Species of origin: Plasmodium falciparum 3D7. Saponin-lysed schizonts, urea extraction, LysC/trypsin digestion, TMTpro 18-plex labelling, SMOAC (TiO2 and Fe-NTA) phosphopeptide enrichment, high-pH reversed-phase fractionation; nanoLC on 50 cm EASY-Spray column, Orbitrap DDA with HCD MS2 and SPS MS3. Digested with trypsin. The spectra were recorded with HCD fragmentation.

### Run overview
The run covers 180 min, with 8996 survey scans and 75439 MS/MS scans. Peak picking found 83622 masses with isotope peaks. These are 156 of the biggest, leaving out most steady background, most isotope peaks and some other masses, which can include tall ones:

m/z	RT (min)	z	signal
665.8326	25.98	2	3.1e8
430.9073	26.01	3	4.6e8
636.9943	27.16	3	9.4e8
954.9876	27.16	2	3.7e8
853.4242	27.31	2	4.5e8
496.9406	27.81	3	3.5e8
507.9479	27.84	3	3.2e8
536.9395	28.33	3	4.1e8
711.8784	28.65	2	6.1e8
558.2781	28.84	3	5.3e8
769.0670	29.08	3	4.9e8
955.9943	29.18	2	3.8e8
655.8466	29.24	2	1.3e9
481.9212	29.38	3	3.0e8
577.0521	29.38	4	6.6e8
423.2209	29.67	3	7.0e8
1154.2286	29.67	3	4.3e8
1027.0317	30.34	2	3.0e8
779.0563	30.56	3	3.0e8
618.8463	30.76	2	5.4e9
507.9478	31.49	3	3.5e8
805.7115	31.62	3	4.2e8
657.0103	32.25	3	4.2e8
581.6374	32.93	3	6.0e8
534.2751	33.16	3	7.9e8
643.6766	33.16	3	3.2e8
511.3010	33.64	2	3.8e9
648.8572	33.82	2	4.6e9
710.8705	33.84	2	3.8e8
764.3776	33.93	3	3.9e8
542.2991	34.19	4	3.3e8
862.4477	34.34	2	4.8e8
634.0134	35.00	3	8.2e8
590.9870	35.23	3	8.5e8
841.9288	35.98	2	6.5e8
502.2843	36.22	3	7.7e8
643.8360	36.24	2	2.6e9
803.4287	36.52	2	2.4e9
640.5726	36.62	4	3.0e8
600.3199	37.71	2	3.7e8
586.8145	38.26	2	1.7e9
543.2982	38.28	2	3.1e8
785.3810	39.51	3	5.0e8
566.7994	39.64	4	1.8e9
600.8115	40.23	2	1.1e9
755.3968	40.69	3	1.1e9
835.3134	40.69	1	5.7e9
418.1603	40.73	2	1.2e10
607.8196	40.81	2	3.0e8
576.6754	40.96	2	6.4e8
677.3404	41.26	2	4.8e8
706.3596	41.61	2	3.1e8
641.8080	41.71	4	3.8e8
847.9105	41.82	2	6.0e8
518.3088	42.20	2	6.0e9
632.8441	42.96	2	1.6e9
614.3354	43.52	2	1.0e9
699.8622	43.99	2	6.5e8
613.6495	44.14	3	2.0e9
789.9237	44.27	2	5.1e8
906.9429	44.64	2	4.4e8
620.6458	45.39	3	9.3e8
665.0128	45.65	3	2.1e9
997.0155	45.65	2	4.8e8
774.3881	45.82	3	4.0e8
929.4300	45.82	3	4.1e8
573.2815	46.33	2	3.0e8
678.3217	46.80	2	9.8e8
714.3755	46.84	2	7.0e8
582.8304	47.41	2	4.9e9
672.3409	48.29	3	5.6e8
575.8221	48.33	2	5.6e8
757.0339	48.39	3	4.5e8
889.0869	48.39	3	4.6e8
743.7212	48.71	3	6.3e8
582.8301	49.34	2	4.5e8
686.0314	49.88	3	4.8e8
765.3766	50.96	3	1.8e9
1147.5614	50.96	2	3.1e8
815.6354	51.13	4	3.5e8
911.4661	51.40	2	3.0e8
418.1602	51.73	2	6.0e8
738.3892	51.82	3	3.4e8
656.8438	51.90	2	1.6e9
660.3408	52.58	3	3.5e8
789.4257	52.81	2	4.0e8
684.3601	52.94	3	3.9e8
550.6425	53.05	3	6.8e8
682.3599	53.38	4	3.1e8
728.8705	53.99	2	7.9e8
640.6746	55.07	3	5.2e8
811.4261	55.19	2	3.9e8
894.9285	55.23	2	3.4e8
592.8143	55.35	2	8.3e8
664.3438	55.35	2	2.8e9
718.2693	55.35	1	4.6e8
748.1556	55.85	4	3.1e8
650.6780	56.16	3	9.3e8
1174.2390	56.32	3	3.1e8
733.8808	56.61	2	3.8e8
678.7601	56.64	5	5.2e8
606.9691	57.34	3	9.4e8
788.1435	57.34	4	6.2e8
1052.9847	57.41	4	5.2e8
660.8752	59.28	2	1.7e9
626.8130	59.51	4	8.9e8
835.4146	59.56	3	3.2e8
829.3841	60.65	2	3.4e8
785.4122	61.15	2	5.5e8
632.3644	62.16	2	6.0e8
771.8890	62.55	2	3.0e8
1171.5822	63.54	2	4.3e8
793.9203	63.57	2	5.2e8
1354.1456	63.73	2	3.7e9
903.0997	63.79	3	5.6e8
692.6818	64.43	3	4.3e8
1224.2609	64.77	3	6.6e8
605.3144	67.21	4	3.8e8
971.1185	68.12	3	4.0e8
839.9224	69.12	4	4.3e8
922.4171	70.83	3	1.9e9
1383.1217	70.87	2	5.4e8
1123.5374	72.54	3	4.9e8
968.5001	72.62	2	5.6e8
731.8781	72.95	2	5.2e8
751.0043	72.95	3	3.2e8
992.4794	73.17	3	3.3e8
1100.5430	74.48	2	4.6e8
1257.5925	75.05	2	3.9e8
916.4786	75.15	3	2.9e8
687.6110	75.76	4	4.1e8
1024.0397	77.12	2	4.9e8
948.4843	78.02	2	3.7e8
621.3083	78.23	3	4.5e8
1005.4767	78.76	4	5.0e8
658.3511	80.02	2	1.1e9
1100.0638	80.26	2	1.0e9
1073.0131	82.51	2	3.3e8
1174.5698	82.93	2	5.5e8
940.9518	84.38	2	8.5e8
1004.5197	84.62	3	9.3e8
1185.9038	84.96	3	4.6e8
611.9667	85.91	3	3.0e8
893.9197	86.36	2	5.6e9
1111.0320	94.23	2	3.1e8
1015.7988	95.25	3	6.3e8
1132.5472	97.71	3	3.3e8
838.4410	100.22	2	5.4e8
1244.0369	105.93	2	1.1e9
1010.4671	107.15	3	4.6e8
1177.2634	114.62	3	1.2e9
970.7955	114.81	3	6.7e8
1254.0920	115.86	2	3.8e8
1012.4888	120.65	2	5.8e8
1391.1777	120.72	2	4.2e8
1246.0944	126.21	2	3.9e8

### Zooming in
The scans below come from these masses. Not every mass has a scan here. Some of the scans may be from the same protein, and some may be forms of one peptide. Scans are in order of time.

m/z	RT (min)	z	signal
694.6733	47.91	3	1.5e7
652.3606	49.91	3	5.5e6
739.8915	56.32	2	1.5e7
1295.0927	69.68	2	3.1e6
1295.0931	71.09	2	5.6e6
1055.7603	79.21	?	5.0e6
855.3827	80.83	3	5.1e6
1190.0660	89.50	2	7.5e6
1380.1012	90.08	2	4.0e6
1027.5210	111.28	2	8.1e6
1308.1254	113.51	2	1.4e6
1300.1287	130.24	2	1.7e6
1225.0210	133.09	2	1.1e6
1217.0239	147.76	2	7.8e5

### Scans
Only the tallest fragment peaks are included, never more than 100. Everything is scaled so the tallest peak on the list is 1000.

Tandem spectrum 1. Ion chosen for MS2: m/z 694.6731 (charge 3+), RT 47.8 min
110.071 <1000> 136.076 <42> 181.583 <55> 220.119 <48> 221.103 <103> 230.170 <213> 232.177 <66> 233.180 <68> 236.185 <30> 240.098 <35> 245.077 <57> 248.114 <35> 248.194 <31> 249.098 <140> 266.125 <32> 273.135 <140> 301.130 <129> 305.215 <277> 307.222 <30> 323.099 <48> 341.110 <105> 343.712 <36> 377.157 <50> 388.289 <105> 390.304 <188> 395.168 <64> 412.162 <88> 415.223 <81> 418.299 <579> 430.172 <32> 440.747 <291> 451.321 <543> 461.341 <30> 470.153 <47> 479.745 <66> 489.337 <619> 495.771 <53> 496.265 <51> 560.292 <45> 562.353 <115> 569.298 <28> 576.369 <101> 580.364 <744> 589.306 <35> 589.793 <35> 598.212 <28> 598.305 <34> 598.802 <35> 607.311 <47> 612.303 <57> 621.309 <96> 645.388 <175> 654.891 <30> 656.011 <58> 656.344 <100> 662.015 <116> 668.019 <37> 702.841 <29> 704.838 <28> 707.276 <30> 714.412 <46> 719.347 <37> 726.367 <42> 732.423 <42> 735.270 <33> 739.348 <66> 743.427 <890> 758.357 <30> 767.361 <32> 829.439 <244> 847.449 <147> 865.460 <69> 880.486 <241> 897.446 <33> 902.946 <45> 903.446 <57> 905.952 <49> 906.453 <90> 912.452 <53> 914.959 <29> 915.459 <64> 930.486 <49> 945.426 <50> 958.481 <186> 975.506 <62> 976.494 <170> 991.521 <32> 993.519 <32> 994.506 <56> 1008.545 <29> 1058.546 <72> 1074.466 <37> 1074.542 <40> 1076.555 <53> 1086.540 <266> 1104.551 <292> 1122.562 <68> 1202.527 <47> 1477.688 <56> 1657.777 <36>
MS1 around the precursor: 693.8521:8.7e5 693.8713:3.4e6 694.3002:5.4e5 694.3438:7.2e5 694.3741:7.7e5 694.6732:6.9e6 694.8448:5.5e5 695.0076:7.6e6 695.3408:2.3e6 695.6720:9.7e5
Fragment annotation: 451.321 y1+ | 580.364 y2+ | 743.427 y3+ | 880.486 y4+ | 440.747 y4++ | 1008.545 y5+ | 569.298 y6++ | 418.299 b1+ | 489.337 b2+ | 576.369 b3+ | 945.426 b6+ | 1074.466 b7+ | 1202.527 b8+ | 562.353 y2-H2O+ | 991.521 y5-NH3+ | 495.771 y5-H2O++ | 496.265 y5-NH3++ | 560.292 y6-H2O++ | 704.838 y9-H3PO4++ | 645.388 b4-H3PO4+ | 732.423 b5-H3PO4+ | 847.449 b6-H3PO4+ | 976.494 b7-H3PO4+ | 1104.551 b8-H3PO4+ | 621.309 b9-H3PO4++ | 702.841 b10-H3PO4++ | 767.361 b11-H3PO4++ | 390.304 a1+ | 461.341 a2+ | 662.015 parent-H3PO4+++ | 245.077 internal DE | 266.125 internal QH | 273.135 internal HY-CO | 301.130 internal HY | 377.157 internal EQH-H2O | 395.168 internal EQH | 412.162 internal HYE-H2O | 430.172 internal HYE | 110.071 imm(H) | 136.076 imm(Y) | 305.215 whole tag
Candidate sequences:
  [+304.2071]-IASS[+79.9663]SDEQHYEK[+304.2071] [leaning]
  [+304.2071]-IASSS[+79.9663]DEQHYEK[+304.2071] [doubtful]

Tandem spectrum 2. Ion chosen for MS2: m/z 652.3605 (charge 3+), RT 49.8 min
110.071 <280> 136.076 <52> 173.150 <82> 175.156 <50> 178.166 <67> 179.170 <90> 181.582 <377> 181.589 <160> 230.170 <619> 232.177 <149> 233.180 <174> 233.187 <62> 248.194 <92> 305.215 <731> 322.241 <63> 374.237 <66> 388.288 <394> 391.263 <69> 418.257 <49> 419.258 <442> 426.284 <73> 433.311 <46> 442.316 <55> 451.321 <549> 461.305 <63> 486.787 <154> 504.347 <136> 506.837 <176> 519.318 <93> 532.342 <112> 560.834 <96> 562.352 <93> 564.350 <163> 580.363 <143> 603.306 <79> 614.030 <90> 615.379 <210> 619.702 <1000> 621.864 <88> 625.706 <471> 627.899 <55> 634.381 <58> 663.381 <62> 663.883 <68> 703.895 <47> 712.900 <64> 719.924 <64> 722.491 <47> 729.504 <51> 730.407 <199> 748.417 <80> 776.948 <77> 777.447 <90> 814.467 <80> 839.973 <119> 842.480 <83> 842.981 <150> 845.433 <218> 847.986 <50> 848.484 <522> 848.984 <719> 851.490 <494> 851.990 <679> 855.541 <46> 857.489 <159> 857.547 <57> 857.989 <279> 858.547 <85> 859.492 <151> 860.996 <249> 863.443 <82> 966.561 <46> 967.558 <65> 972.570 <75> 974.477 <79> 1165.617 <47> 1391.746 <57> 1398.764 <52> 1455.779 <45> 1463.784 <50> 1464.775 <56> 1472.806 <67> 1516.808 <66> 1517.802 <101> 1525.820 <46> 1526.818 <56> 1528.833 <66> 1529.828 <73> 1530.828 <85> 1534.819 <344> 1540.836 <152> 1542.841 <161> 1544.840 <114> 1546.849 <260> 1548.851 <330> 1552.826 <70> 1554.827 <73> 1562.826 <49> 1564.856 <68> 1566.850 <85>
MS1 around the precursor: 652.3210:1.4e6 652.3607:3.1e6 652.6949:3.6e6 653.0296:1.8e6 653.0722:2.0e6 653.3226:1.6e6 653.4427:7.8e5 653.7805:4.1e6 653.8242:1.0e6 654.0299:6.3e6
Fragment annotation: 451.321 y1+ | 442.316 y2++ | 506.837 y3++ | 564.350 y4++ | 621.864 y5++ | 419.258 b1+ | 532.342 b2+ | 433.311 y1-H2O+ | 663.381 y6-H3PO4++ | 719.924 y7-H3PO4++ | 615.379 b3-H3PO4+ | 730.407 b4-H3PO4+ | 845.433 b5-H3PO4+ | 974.477 b6-H3PO4+ | 703.895 b7-H3PO4++ | 391.263 a1+ | 504.347 a2+ | 619.702 parent-H3PO4+++ | 305.215 whole tag | 663.883 y6-H3PO4++ isotope
Candidate sequences:
  [+304.2071]-NIT[+79.9663]DDEK[+304.2071]K[+304.2071] [confident]

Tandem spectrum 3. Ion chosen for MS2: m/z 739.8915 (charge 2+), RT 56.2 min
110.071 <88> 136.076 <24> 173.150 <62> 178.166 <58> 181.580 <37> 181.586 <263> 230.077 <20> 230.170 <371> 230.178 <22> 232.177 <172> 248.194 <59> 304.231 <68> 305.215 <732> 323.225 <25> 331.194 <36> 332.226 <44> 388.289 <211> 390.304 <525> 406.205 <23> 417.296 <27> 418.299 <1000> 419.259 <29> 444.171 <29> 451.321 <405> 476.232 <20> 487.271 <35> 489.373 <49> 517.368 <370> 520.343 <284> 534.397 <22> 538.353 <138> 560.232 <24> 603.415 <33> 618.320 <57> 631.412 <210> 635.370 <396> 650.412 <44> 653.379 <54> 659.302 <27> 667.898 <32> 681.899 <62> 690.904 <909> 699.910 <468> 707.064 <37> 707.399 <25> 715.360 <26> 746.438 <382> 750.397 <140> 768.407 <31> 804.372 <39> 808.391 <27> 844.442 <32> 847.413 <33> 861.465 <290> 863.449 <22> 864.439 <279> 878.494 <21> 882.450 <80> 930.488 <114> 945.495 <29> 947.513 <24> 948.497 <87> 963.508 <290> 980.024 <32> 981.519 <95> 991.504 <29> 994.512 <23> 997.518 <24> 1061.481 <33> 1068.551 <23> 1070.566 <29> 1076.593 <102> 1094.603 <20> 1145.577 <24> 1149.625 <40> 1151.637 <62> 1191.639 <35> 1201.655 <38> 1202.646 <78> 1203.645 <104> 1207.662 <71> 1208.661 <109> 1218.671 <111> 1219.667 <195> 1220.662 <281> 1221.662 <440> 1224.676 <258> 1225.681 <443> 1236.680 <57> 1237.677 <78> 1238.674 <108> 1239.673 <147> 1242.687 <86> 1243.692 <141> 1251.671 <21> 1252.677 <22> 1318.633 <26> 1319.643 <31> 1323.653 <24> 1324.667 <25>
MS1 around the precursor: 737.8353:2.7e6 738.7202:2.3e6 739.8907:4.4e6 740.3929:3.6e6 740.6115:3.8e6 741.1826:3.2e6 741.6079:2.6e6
Fragment annotation: 451.321 y1+ | 618.320 y2+ | 1061.481 y6+ | 418.299 b1+ | 517.368 b2+ | 631.412 b3+ | 746.438 b4+ | 861.465 b5+ | 520.343 y2-H3PO4+ | 635.370 y3-H3PO4+ | 750.397 y4-H3PO4+ | 864.439 y5-H3PO4+ | 963.508 y6-H3PO4+ | 844.442 b5-NH3+ | 930.488 b6-H3PO4+ | 390.304 a1+ | 489.373 a2+ | 603.415 a3+ | 690.904 parent-H3PO4++ | 230.077 internal ND | 444.171 internal VNDD | 305.215 whole tag
Candidate sequences:
  [+304.2071]-IVNDDS[+79.9663]K[+304.2071] [confident]

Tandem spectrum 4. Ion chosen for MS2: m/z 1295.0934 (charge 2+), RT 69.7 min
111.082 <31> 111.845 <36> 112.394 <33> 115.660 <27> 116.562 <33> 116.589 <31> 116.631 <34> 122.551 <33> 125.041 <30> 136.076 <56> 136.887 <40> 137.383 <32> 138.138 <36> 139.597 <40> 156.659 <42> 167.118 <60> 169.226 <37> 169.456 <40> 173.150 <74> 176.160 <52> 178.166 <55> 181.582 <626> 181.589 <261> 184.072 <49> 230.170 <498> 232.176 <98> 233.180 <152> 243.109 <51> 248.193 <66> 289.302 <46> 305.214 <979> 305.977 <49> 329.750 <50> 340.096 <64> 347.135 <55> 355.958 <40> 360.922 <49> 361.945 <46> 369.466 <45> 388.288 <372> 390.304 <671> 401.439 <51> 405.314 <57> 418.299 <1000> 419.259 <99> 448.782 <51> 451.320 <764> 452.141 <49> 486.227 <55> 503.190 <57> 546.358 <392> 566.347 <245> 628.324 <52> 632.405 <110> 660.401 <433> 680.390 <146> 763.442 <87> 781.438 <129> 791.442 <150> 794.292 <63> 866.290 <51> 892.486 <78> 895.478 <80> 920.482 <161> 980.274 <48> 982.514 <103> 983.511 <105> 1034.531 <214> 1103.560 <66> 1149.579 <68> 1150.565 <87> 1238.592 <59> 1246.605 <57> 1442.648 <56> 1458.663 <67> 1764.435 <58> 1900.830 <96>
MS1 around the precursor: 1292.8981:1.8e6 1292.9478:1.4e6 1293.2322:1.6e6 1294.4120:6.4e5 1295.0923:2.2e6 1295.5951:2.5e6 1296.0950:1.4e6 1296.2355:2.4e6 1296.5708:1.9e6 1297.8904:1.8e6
Fragment annotation: 451.320 y1+ | 566.347 y2+ | 680.390 y3+ | 781.438 y4+ | 895.478 y5+ | 982.514 y6+ | 418.299 b1+ | 546.358 b2+ | 660.401 b3+ | 791.442 b4+ | 920.482 b5+ | 1034.531 b6+ | 390.304 a1+ | 632.405 a3+ | 763.442 a4+ | 892.486 a5+ | 243.109 internal QN | 503.190 internal QNME | 136.076 imm(Y) | 305.214 whole tag | 983.511 y6+ isotope
Candidate sequences:
  [+304.2071]-IQNMENNYS[+79.9663]ESNTNDK[+304.2071] [leaning]
  [+304.2071]-IQNMENNY[+79.9663]SESNTNDK[+304.2071] [doubtful]

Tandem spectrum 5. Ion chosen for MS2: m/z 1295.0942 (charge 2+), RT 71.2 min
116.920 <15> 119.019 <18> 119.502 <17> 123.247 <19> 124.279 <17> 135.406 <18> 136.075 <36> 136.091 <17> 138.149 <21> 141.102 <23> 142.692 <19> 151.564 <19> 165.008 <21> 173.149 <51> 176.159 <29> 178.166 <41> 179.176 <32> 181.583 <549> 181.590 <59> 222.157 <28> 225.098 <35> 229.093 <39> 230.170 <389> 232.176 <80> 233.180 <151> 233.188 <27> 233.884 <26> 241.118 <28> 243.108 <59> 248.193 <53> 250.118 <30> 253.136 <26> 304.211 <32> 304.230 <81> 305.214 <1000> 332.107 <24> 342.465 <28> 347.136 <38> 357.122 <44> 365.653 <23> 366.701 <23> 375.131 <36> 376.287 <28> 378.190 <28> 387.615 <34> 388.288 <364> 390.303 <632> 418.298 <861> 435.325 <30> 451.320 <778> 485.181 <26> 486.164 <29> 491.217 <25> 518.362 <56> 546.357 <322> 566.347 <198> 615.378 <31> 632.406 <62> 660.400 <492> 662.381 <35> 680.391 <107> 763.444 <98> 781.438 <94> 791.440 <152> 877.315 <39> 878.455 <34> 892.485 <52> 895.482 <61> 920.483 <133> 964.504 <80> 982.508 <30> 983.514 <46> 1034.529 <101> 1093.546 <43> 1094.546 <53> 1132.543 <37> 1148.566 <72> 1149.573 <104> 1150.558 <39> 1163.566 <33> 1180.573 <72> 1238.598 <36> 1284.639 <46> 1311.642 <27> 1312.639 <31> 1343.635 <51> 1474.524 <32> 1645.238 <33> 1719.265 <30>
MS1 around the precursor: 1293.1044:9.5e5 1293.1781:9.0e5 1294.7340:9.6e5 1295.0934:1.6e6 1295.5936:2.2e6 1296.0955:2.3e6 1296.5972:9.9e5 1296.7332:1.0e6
Fragment annotation: 451.320 y1+ | 566.347 y2+ | 680.391 y3+ | 781.438 y4+ | 895.482 y5+ | 982.508 y6+ | 418.298 b1+ | 546.357 b2+ | 660.400 b3+ | 791.440 b4+ | 920.483 b5+ | 1034.529 b6+ | 1148.566 b7+ | 1311.642 b8+ | 662.381 y3-H2O+ | 878.455 y5-NH3+ | 964.504 y6-H2O+ | 1093.546 y7-H2O+ | 1180.573 y8-H3PO4+ | 1343.635 y9-H3PO4+ | 390.303 a1+ | 518.362 a2+ | 632.406 a3+ | 763.444 a4+ | 892.485 a5+ | 229.093 internal NN | 243.108 internal QN | 357.122 internal NME-H2O | 375.131 internal NME | 136.075 imm(Y) | 305.214 whole tag | 1094.546 y7-H2O+ isotope | 1312.639 b8+ isotope
Candidate sequences:
  [+304.2071]-IQNMENNYS[+79.9663]ESNTNDK[+304.2071] [tentative]
  [+304.2071]-IQNMENNYSES[+79.9663]NTNDK[+304.2071] [doubtful]

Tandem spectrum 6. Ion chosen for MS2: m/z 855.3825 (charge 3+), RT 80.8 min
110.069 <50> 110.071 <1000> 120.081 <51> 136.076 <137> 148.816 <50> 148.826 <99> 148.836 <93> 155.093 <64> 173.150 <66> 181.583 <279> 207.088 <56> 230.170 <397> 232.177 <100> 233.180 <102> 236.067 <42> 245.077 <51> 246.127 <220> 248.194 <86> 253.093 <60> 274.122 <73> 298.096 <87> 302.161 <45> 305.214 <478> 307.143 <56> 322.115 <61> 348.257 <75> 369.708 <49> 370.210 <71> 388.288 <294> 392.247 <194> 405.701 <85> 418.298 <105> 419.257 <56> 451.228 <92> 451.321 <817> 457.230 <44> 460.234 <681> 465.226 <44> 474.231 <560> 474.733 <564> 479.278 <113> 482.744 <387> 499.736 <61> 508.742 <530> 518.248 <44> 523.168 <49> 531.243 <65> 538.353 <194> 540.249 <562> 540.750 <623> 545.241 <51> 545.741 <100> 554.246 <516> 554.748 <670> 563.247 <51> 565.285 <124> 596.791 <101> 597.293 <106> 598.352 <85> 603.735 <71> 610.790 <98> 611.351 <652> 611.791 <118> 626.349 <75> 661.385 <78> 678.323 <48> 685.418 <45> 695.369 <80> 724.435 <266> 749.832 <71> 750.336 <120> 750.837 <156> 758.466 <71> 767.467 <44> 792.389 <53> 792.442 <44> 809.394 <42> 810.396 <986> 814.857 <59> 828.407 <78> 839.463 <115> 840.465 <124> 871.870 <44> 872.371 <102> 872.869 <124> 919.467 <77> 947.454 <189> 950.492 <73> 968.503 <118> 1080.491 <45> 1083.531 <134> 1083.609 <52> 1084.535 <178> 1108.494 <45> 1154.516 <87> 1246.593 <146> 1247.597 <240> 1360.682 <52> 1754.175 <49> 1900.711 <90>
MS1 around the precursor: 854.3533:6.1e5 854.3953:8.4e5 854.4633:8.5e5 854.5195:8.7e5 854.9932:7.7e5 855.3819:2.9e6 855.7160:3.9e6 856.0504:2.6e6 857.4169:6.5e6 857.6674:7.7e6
Fragment annotation: 451.321 y1+ | 611.351 y2+ | 724.435 y3+ | 839.463 y4+ | 968.503 y5+ | 1083.531 y6+ | 1246.593 y7+ | 392.247 b1+ | 479.278 b2+ | 626.349 b3+ | 950.492 y5-H2O+ | 695.369 b4-H3PO4+ | 810.396 b5-H3PO4+ | 947.454 b6-H3PO4+ | 474.231 b6-H3PO4++ | 554.246 b7-H3PO4++ | 610.790 b8-H3PO4++ | 749.832 b10-H3PO4++ | 871.870 b12-H3PO4++ | 598.352 a3+ | 523.168 internal YDED | 110.071 imm(H) | 120.081 imm(F) | 136.076 imm(Y) | 305.214 whole tag | 474.733 b6-H3PO4++ isotope | 554.748 b7-H3PO4++ isotope | 750.336 b10-H3PO4++ isotope | 750.837 b10-H3PO4++ 2nd isotope | 840.465 y4+ isotope | 1084.535 y6+ isotope
Candidate sequences:
  [+304.2071]-SSFS[+79.9663]DHC[+57.0215]IYDEDIC[+57.0215]K[+304.2071] [confident]

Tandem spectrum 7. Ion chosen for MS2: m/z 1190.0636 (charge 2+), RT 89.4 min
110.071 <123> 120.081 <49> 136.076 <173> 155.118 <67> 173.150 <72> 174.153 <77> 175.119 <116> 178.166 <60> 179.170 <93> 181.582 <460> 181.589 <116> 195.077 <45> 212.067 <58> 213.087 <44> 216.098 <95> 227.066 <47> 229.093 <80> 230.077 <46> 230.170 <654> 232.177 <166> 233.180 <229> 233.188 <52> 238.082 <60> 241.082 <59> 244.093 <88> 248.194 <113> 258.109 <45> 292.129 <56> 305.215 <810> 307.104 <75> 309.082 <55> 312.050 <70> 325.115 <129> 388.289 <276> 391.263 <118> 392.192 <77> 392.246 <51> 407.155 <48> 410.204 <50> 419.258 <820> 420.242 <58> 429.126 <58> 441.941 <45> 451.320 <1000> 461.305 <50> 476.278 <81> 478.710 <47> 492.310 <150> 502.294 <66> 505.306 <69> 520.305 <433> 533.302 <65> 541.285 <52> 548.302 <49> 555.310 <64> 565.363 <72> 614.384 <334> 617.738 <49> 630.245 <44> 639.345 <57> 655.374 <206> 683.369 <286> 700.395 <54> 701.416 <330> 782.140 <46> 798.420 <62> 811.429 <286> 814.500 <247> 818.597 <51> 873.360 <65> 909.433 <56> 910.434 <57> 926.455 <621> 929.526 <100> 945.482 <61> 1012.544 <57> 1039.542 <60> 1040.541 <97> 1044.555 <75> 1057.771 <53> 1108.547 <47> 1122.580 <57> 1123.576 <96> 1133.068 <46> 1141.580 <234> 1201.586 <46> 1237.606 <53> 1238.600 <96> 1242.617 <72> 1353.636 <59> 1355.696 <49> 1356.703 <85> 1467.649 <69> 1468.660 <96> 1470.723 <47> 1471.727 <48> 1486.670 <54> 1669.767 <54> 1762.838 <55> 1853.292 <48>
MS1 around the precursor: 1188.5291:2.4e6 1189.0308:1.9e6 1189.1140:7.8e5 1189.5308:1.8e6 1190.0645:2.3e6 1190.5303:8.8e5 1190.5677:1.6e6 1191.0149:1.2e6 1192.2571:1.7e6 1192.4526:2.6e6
Fragment annotation: 451.320 y1+ | 614.384 y2+ | 701.416 y3+ | 814.500 y4+ | 929.526 y5+ | 1044.555 y6+ | 419.258 b1+ | 520.305 b2+ | 683.369 b3+ | 811.429 b4+ | 926.455 b5+ | 1039.542 b6+ | 1141.580 y7-H2O+ | 1242.617 y8-H3PO4+ | 1355.696 y9-H3PO4+ | 1470.723 y10-H3PO4+ | 502.294 b2-H2O+ | 909.433 b5-NH3+ | 1122.580 b7-H3PO4+ | 1237.606 b8-H3PO4+ | 1467.649 b10-H3PO4+ | 391.263 a1+ | 492.310 a2+ | 655.374 a3+ | 216.098 internal QD-CO | 244.093 internal QD | 292.129 internal YQ | 407.155 internal YQD | 136.076 imm(Y) | 305.215 whole tag | 910.434 b5-NH3+ isotope | 1468.660 b10-H3PO4+ isotope | 1471.727 y10-H3PO4+ isotope
Candidate sequences:
  [+304.2071]-NTYQDIT[+79.9663]DDDLSYK[+304.2071] [confident]

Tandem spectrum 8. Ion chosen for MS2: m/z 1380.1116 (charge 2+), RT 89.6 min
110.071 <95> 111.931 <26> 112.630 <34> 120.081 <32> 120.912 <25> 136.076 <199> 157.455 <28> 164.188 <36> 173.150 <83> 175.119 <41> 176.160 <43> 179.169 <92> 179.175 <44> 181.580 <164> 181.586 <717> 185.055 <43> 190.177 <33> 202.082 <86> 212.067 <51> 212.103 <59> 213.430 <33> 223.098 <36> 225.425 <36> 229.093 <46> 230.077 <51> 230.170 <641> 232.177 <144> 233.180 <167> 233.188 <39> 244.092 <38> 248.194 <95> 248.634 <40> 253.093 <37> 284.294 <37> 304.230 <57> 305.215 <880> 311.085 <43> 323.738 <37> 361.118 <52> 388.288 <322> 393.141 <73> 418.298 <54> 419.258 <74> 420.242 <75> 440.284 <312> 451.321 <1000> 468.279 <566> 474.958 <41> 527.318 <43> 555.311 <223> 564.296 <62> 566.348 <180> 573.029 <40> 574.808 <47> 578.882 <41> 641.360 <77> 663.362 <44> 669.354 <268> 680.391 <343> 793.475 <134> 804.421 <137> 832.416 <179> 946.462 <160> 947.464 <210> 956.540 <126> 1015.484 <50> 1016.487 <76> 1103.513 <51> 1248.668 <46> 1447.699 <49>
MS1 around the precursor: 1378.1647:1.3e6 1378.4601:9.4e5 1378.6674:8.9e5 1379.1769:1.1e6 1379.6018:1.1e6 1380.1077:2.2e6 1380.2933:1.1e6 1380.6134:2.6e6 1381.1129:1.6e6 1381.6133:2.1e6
Fragment annotation: 451.321 y1+ | 566.348 y2+ | 680.391 y3+ | 793.475 y4+ | 956.540 y5+ | 468.279 b1+ | 555.311 b2+ | 669.354 b3+ | 832.416 b4+ | 946.462 b5+ | 663.362 y3-NH3+ | 1015.484 b6-H3PO4+ | 440.284 a1+ | 527.318 a2+ | 641.360 a3+ | 804.421 a4+ | 202.082 internal SN | 230.077 internal ND | 244.092 internal EN | 361.118 internal MND | 393.141 internal NDY | 136.076 imm(Y) | 305.215 whole tag
Candidate sequences:
  [+304.2071]-YSNYNS[+79.9663]SENMNDYINDK[+304.2071] [leaning]
  [+304.2071]-YSNYNSS[+79.9663]ENMNDYINDK[+304.2071] [doubtful]

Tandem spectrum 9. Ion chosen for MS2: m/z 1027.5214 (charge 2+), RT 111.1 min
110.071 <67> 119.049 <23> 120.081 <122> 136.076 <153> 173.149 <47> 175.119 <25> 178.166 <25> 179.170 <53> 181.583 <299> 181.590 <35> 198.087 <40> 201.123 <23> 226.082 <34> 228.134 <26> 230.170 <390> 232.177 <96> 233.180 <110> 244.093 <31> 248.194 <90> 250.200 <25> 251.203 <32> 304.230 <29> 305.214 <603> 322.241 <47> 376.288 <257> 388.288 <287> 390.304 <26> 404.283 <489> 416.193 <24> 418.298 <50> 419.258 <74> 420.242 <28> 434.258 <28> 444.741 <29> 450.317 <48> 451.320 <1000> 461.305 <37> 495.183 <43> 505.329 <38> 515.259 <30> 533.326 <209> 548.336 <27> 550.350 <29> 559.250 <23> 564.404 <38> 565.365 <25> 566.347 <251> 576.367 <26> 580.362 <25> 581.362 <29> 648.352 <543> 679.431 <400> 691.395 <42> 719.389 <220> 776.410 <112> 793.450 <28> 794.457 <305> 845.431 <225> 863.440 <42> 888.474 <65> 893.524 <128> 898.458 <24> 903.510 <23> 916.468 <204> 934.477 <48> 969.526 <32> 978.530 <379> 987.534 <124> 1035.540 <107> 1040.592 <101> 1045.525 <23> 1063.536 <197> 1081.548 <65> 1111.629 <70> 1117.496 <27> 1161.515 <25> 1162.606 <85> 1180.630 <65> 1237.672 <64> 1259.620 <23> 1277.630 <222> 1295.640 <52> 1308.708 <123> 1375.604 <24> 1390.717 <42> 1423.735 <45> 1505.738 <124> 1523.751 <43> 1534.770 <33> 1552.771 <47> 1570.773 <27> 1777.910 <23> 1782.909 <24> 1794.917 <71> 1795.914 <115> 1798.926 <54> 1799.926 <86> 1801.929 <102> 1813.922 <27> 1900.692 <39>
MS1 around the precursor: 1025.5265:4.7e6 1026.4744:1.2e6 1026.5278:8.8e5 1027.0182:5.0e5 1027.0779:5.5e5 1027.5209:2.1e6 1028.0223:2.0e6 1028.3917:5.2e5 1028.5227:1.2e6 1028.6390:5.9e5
Fragment annotation: 451.320 y1+ | 566.347 y2+ | 679.431 y3+ | 794.457 y4+ | 893.524 y5+ | 1040.592 y6+ | 1111.629 y7+ | 404.283 b1+ | 533.326 b2+ | 648.352 b3+ | 719.389 b4+ | 776.410 b5+ | 1161.515 b8+ | 1375.604 b10+ | 548.336 y2-H2O+ | 1237.672 y9-H3PO4+ | 1308.708 y10-H3PO4+ | 1423.735 y11-H3PO4+ | 1552.771 y12-H3PO4+ | 845.431 b6-H3PO4+ | 916.468 b7-H3PO4+ | 1063.536 b8-H3PO4+ | 1162.606 b9-H3PO4+ | 1277.630 b10-H3PO4+ | 1390.717 b11-H3PO4+ | 1505.738 b12-H3PO4+ | 376.288 a1+ | 505.329 a2+ | 691.395 a4+ | 978.530 parent-H3PO4++ | 244.093 internal DAG | 120.081 imm(F) | 305.214 whole tag
Candidate sequences:
  [+304.2071]-VEDAGS[+79.9663]AFVDLDK[+304.2071] [confident]

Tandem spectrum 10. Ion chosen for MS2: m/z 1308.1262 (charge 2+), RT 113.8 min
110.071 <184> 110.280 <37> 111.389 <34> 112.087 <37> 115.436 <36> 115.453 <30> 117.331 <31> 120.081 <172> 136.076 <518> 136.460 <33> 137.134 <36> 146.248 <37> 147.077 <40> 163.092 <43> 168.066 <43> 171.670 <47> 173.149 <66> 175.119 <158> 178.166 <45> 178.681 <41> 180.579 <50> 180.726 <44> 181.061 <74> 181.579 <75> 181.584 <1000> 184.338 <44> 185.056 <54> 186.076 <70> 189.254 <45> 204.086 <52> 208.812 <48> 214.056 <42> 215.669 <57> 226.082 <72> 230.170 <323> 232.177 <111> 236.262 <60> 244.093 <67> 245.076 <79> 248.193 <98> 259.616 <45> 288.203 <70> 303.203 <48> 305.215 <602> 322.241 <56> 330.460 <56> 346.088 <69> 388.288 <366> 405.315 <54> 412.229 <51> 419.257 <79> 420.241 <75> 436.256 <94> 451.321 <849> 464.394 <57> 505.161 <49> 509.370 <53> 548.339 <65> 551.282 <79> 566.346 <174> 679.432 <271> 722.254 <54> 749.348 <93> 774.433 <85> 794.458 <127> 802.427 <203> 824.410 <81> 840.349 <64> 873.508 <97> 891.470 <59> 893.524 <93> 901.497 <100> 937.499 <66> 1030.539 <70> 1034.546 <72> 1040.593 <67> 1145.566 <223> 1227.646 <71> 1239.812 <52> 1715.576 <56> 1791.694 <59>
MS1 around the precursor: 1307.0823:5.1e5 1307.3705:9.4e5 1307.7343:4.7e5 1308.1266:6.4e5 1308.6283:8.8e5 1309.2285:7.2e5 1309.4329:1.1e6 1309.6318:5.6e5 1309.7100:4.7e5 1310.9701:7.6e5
Against scan 9, the neutral mass is about 561.21 Da heavier. The peaks in common include scan 9's y1+, y2+, y3+, y4+, y5+ and y6+.
Fragment annotation: 451.321 y1+ | 566.346 y2+ | 679.432 y3+ | 794.458 y4+ | 893.524 y5+ | 1040.593 y6+ | 548.339 y2-H2O+ | 802.427 b4-CH4SO+ | 901.497 b5-CH4SO+ | 1030.539 b6-CH4SO+ | 1145.566 b7-CH4SO+ | 120.081 imm(F) | 305.215 whole tag
Candidate sequences:
  [+42.0106]-M[+15.9949]EDK[+304.2071]VEDAGS[+79.9663]AFVDLDK[+304.2071] [fairly confident]

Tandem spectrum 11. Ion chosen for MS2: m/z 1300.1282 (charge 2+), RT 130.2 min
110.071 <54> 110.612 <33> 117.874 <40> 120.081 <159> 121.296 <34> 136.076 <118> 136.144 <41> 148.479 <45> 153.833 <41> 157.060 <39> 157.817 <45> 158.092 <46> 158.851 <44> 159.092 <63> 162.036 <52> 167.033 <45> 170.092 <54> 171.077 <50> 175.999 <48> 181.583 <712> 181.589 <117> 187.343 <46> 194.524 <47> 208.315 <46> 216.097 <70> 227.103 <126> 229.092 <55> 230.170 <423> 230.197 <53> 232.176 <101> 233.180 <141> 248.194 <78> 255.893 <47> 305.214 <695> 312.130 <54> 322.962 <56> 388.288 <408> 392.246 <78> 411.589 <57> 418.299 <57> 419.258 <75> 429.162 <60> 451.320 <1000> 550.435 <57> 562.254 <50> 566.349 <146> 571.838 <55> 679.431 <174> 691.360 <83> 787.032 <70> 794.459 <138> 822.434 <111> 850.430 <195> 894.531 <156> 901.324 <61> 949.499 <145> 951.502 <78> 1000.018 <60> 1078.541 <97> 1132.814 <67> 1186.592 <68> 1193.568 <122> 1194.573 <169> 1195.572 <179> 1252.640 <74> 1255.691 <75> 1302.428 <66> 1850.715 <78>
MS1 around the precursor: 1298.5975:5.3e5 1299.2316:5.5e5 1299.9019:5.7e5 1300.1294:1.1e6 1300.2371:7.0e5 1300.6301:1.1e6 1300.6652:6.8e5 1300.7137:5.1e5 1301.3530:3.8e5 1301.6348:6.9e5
Compared with scan 10, this peptide measures about 16.00 Da lighter. Recurring here: that scan's y1+, y2+, y3+ and y4+.
Fragment annotation: 451.320 y1+ | 566.349 y2+ | 679.431 y3+ | 794.459 y4+ | 850.430 b4+ | 949.499 b5+ | 1078.541 b6+ | 1193.568 b7+ | 822.434 a4+ | 120.081 imm(F) | 305.214 whole tag | 1194.573 b7+ isotope | 1195.572 b7+ 2nd isotope
Candidate sequences:
  [+42.0106]-MEDK[+304.2071]VEDAGS[+79.9663]AFVDLDK[+304.2071] [confident]

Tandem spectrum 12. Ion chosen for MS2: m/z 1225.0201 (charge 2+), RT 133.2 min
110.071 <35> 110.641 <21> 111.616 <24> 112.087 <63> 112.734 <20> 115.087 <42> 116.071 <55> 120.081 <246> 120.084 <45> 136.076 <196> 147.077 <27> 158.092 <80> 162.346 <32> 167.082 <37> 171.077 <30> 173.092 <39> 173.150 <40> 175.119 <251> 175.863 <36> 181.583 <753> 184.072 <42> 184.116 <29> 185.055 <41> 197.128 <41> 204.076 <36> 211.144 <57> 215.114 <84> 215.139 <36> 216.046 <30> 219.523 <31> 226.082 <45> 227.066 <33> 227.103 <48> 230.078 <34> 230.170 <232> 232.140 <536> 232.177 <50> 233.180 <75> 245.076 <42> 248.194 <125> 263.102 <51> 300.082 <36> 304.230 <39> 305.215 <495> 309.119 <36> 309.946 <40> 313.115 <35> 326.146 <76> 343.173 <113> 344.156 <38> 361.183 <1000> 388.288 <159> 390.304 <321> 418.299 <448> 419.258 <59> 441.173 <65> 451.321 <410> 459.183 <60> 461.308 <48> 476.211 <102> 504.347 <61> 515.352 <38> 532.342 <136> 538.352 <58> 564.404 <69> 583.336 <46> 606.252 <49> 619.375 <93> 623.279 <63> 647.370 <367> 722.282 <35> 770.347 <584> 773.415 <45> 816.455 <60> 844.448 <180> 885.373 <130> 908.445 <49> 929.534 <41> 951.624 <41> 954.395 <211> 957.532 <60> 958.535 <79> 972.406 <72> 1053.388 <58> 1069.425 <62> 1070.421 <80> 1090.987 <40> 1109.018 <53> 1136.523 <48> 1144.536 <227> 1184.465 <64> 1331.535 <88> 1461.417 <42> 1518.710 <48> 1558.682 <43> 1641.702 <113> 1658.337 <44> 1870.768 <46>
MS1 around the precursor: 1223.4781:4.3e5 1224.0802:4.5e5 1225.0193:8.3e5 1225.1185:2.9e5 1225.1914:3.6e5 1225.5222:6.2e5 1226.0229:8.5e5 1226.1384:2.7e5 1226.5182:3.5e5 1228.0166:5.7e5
Fragment annotation: 175.119 y1+ | 232.140 y2+ | 361.183 y3+ | 476.211 y4+ | 623.279 y5+ | 770.347 y6+ | 885.373 y7+ | 418.299 b1+ | 532.342 b2+ | 647.370 b3+ | 908.445 b5+ | 158.092 y1-NH3+ | 215.114 y2-NH3+ | 343.173 y3-H2O+ | 344.156 y3-NH3+ | 459.183 y4-NH3+ | 606.252 y5-NH3+ | 954.395 y8-H3PO4+ | 1069.425 y9-H3PO4+ | 844.448 b5-CH4SO+ | 957.532 b6-CH4SO+ | 390.304 a1+ | 504.347 a2+ | 619.375 a3+ | 227.066 internal DE-H2O | 230.078 internal ND | 245.076 internal DE | 263.102 internal DF | 112.087 imm(R-NH3) | 120.081 imm(F) | 305.215 whole tag | 1070.421 y9-H3PO4+ isotope
Candidate sequences:
  [+304.2071]-INDM[+15.9949]NLFNDS[+79.9663]DFFDEGR [confident]

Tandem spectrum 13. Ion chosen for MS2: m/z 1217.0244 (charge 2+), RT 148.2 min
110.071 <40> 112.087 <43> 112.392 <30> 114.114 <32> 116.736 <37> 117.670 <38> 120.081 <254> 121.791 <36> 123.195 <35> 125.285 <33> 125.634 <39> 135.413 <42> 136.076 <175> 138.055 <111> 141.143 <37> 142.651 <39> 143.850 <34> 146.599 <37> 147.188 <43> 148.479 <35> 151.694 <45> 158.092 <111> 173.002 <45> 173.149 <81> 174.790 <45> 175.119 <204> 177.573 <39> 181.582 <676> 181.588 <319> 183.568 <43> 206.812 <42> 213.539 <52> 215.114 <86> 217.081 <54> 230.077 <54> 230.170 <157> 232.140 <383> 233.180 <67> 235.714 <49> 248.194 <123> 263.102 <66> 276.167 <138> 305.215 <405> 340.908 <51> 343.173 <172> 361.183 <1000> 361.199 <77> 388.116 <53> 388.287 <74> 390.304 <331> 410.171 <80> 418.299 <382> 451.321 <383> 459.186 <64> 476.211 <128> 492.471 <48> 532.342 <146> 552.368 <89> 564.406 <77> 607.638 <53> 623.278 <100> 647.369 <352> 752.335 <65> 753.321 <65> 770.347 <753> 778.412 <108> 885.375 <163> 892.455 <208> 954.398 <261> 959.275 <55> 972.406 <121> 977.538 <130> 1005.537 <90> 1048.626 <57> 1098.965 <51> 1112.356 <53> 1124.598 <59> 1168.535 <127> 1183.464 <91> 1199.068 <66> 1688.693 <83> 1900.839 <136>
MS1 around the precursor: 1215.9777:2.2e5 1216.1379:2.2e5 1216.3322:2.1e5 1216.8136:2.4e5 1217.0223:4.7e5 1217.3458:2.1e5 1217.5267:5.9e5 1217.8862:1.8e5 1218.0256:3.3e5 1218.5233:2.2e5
Against scan 12, the neutral mass is about 15.99 Da lighter. Recurring here: scan 12's b3+, y1+, y2+, y3+, y4+, y5+, y6+ and y7+. Shifted by that mass: scan 12's b5+ to 892.455.
Fragment annotation: 175.119 y1+ | 232.140 y2+ | 361.183 y3+ | 476.211 y4+ | 623.278 y5+ | 770.347 y6+ | 885.375 y7+ | 418.299 b1+ | 532.342 b2+ | 647.369 b3+ | 778.412 b4+ | 892.455 b5+ | 1005.537 b6+ | 158.092 y1-NH3+ | 215.114 y2-NH3+ | 343.173 y3-H2O+ | 459.186 y4-NH3+ | 752.335 y6-H2O+ | 753.321 y6-NH3+ | 954.398 y8-H3PO4+ | 1183.464 y10-H3PO4+ | 1688.693 y14-H3PO4+ | 390.304 a1+ | 977.538 a6+ | 230.077 internal ND | 263.102 internal DF | 410.171 internal DFF | 112.087 imm(R-NH3) | 120.081 imm(F) | 305.215 whole tag
Candidate sequences:
  [+304.2071]-INDMNLFNDS[+79.9663]DFFDEGR [confident]

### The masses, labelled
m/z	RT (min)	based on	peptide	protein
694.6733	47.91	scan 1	[+304.2071]-IASS[+79.9663]SDEQHYEK[+304.2071] (site uncertain)	Maspardin (Q8IL54)
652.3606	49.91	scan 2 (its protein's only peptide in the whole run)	[+304.2071]-NIT[+79.9663]DDEK[+304.2071]K[+304.2071]	Checkpoint protein (Q8IKM2) (rests on one peptide)
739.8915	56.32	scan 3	[+304.2071]-IVNDDS[+79.9663]K[+304.2071]	Eukaryotic translation initiation factor 2 subunit beta (Q8IJT9)
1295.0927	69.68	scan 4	[+304.2071]-IQNMENNYS[+79.9663]ESNTNDK[+304.2071] (site uncertain)	Maspardin (Q8IL54)
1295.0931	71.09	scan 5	[+304.2071]-IQNMENNYS[+79.9663]ESNTNDK[+304.2071] (site uncertain)	Maspardin (Q8IL54)
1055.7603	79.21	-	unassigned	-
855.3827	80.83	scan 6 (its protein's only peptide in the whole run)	[+304.2071]-SSFS[+79.9663]DHC[+57.0215]IYDEDIC[+57.0215]K[+304.2071]	Uncharacterized protein (A0A143ZXM1) (rests on one peptide)
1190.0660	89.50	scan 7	[+304.2071]-NTYQDIT[+79.9663]DDDLSYK[+304.2071]	Maspardin (Q8IL54)
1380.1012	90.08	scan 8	[+304.2071]-YSNYNS[+79.9663]SENMNDYINDK[+304.2071] (site uncertain)	Maspardin (Q8IL54)
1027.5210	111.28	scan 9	[+304.2071]-VEDAGS[+79.9663]AFVDLDK[+304.2071]	Eukaryotic translation initiation factor 2 subunit beta (Q8IJT9)
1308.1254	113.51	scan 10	[+42.0106]-M[+15.9949]EDK[+304.2071]VEDAGS[+79.9663]AFVDLDK[+304.2071]	Eukaryotic translation initiation factor 2 subunit beta (Q8IJT9)
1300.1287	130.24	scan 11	[+42.0106]-MEDK[+304.2071]VEDAGS[+79.9663]AFVDLDK[+304.2071]	Eukaryotic translation initiation factor 2 subunit beta (Q8IJT9)
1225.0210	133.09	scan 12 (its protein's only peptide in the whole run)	[+304.2071]-INDM[+15.9949]NLFNDS[+79.9663]DFFDEGR	SF-assemblin, putative (Q8ILD3) (rests on one peptide)
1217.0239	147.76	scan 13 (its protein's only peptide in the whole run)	[+304.2071]-INDMNLFNDS[+79.9663]DFFDEGR	SF-assemblin, putative (Q8ILD3) (rests on one peptide)

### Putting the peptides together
- Scans 1, 4, 5, 7 and 8: 4 peptides of Maspardin (PF3D7_1441600, Q8IL54). These scans cover residues 385-415, 419-434 and 494-505 of its 569 residues.
- Scans 3, 9, 10 and 11: 3 peptides of Eukaryotic translation initiation factor 2 subunit beta (PF3D7_1010600, Q8IJT9). These scans cover residues 1-24 of its 222 residues.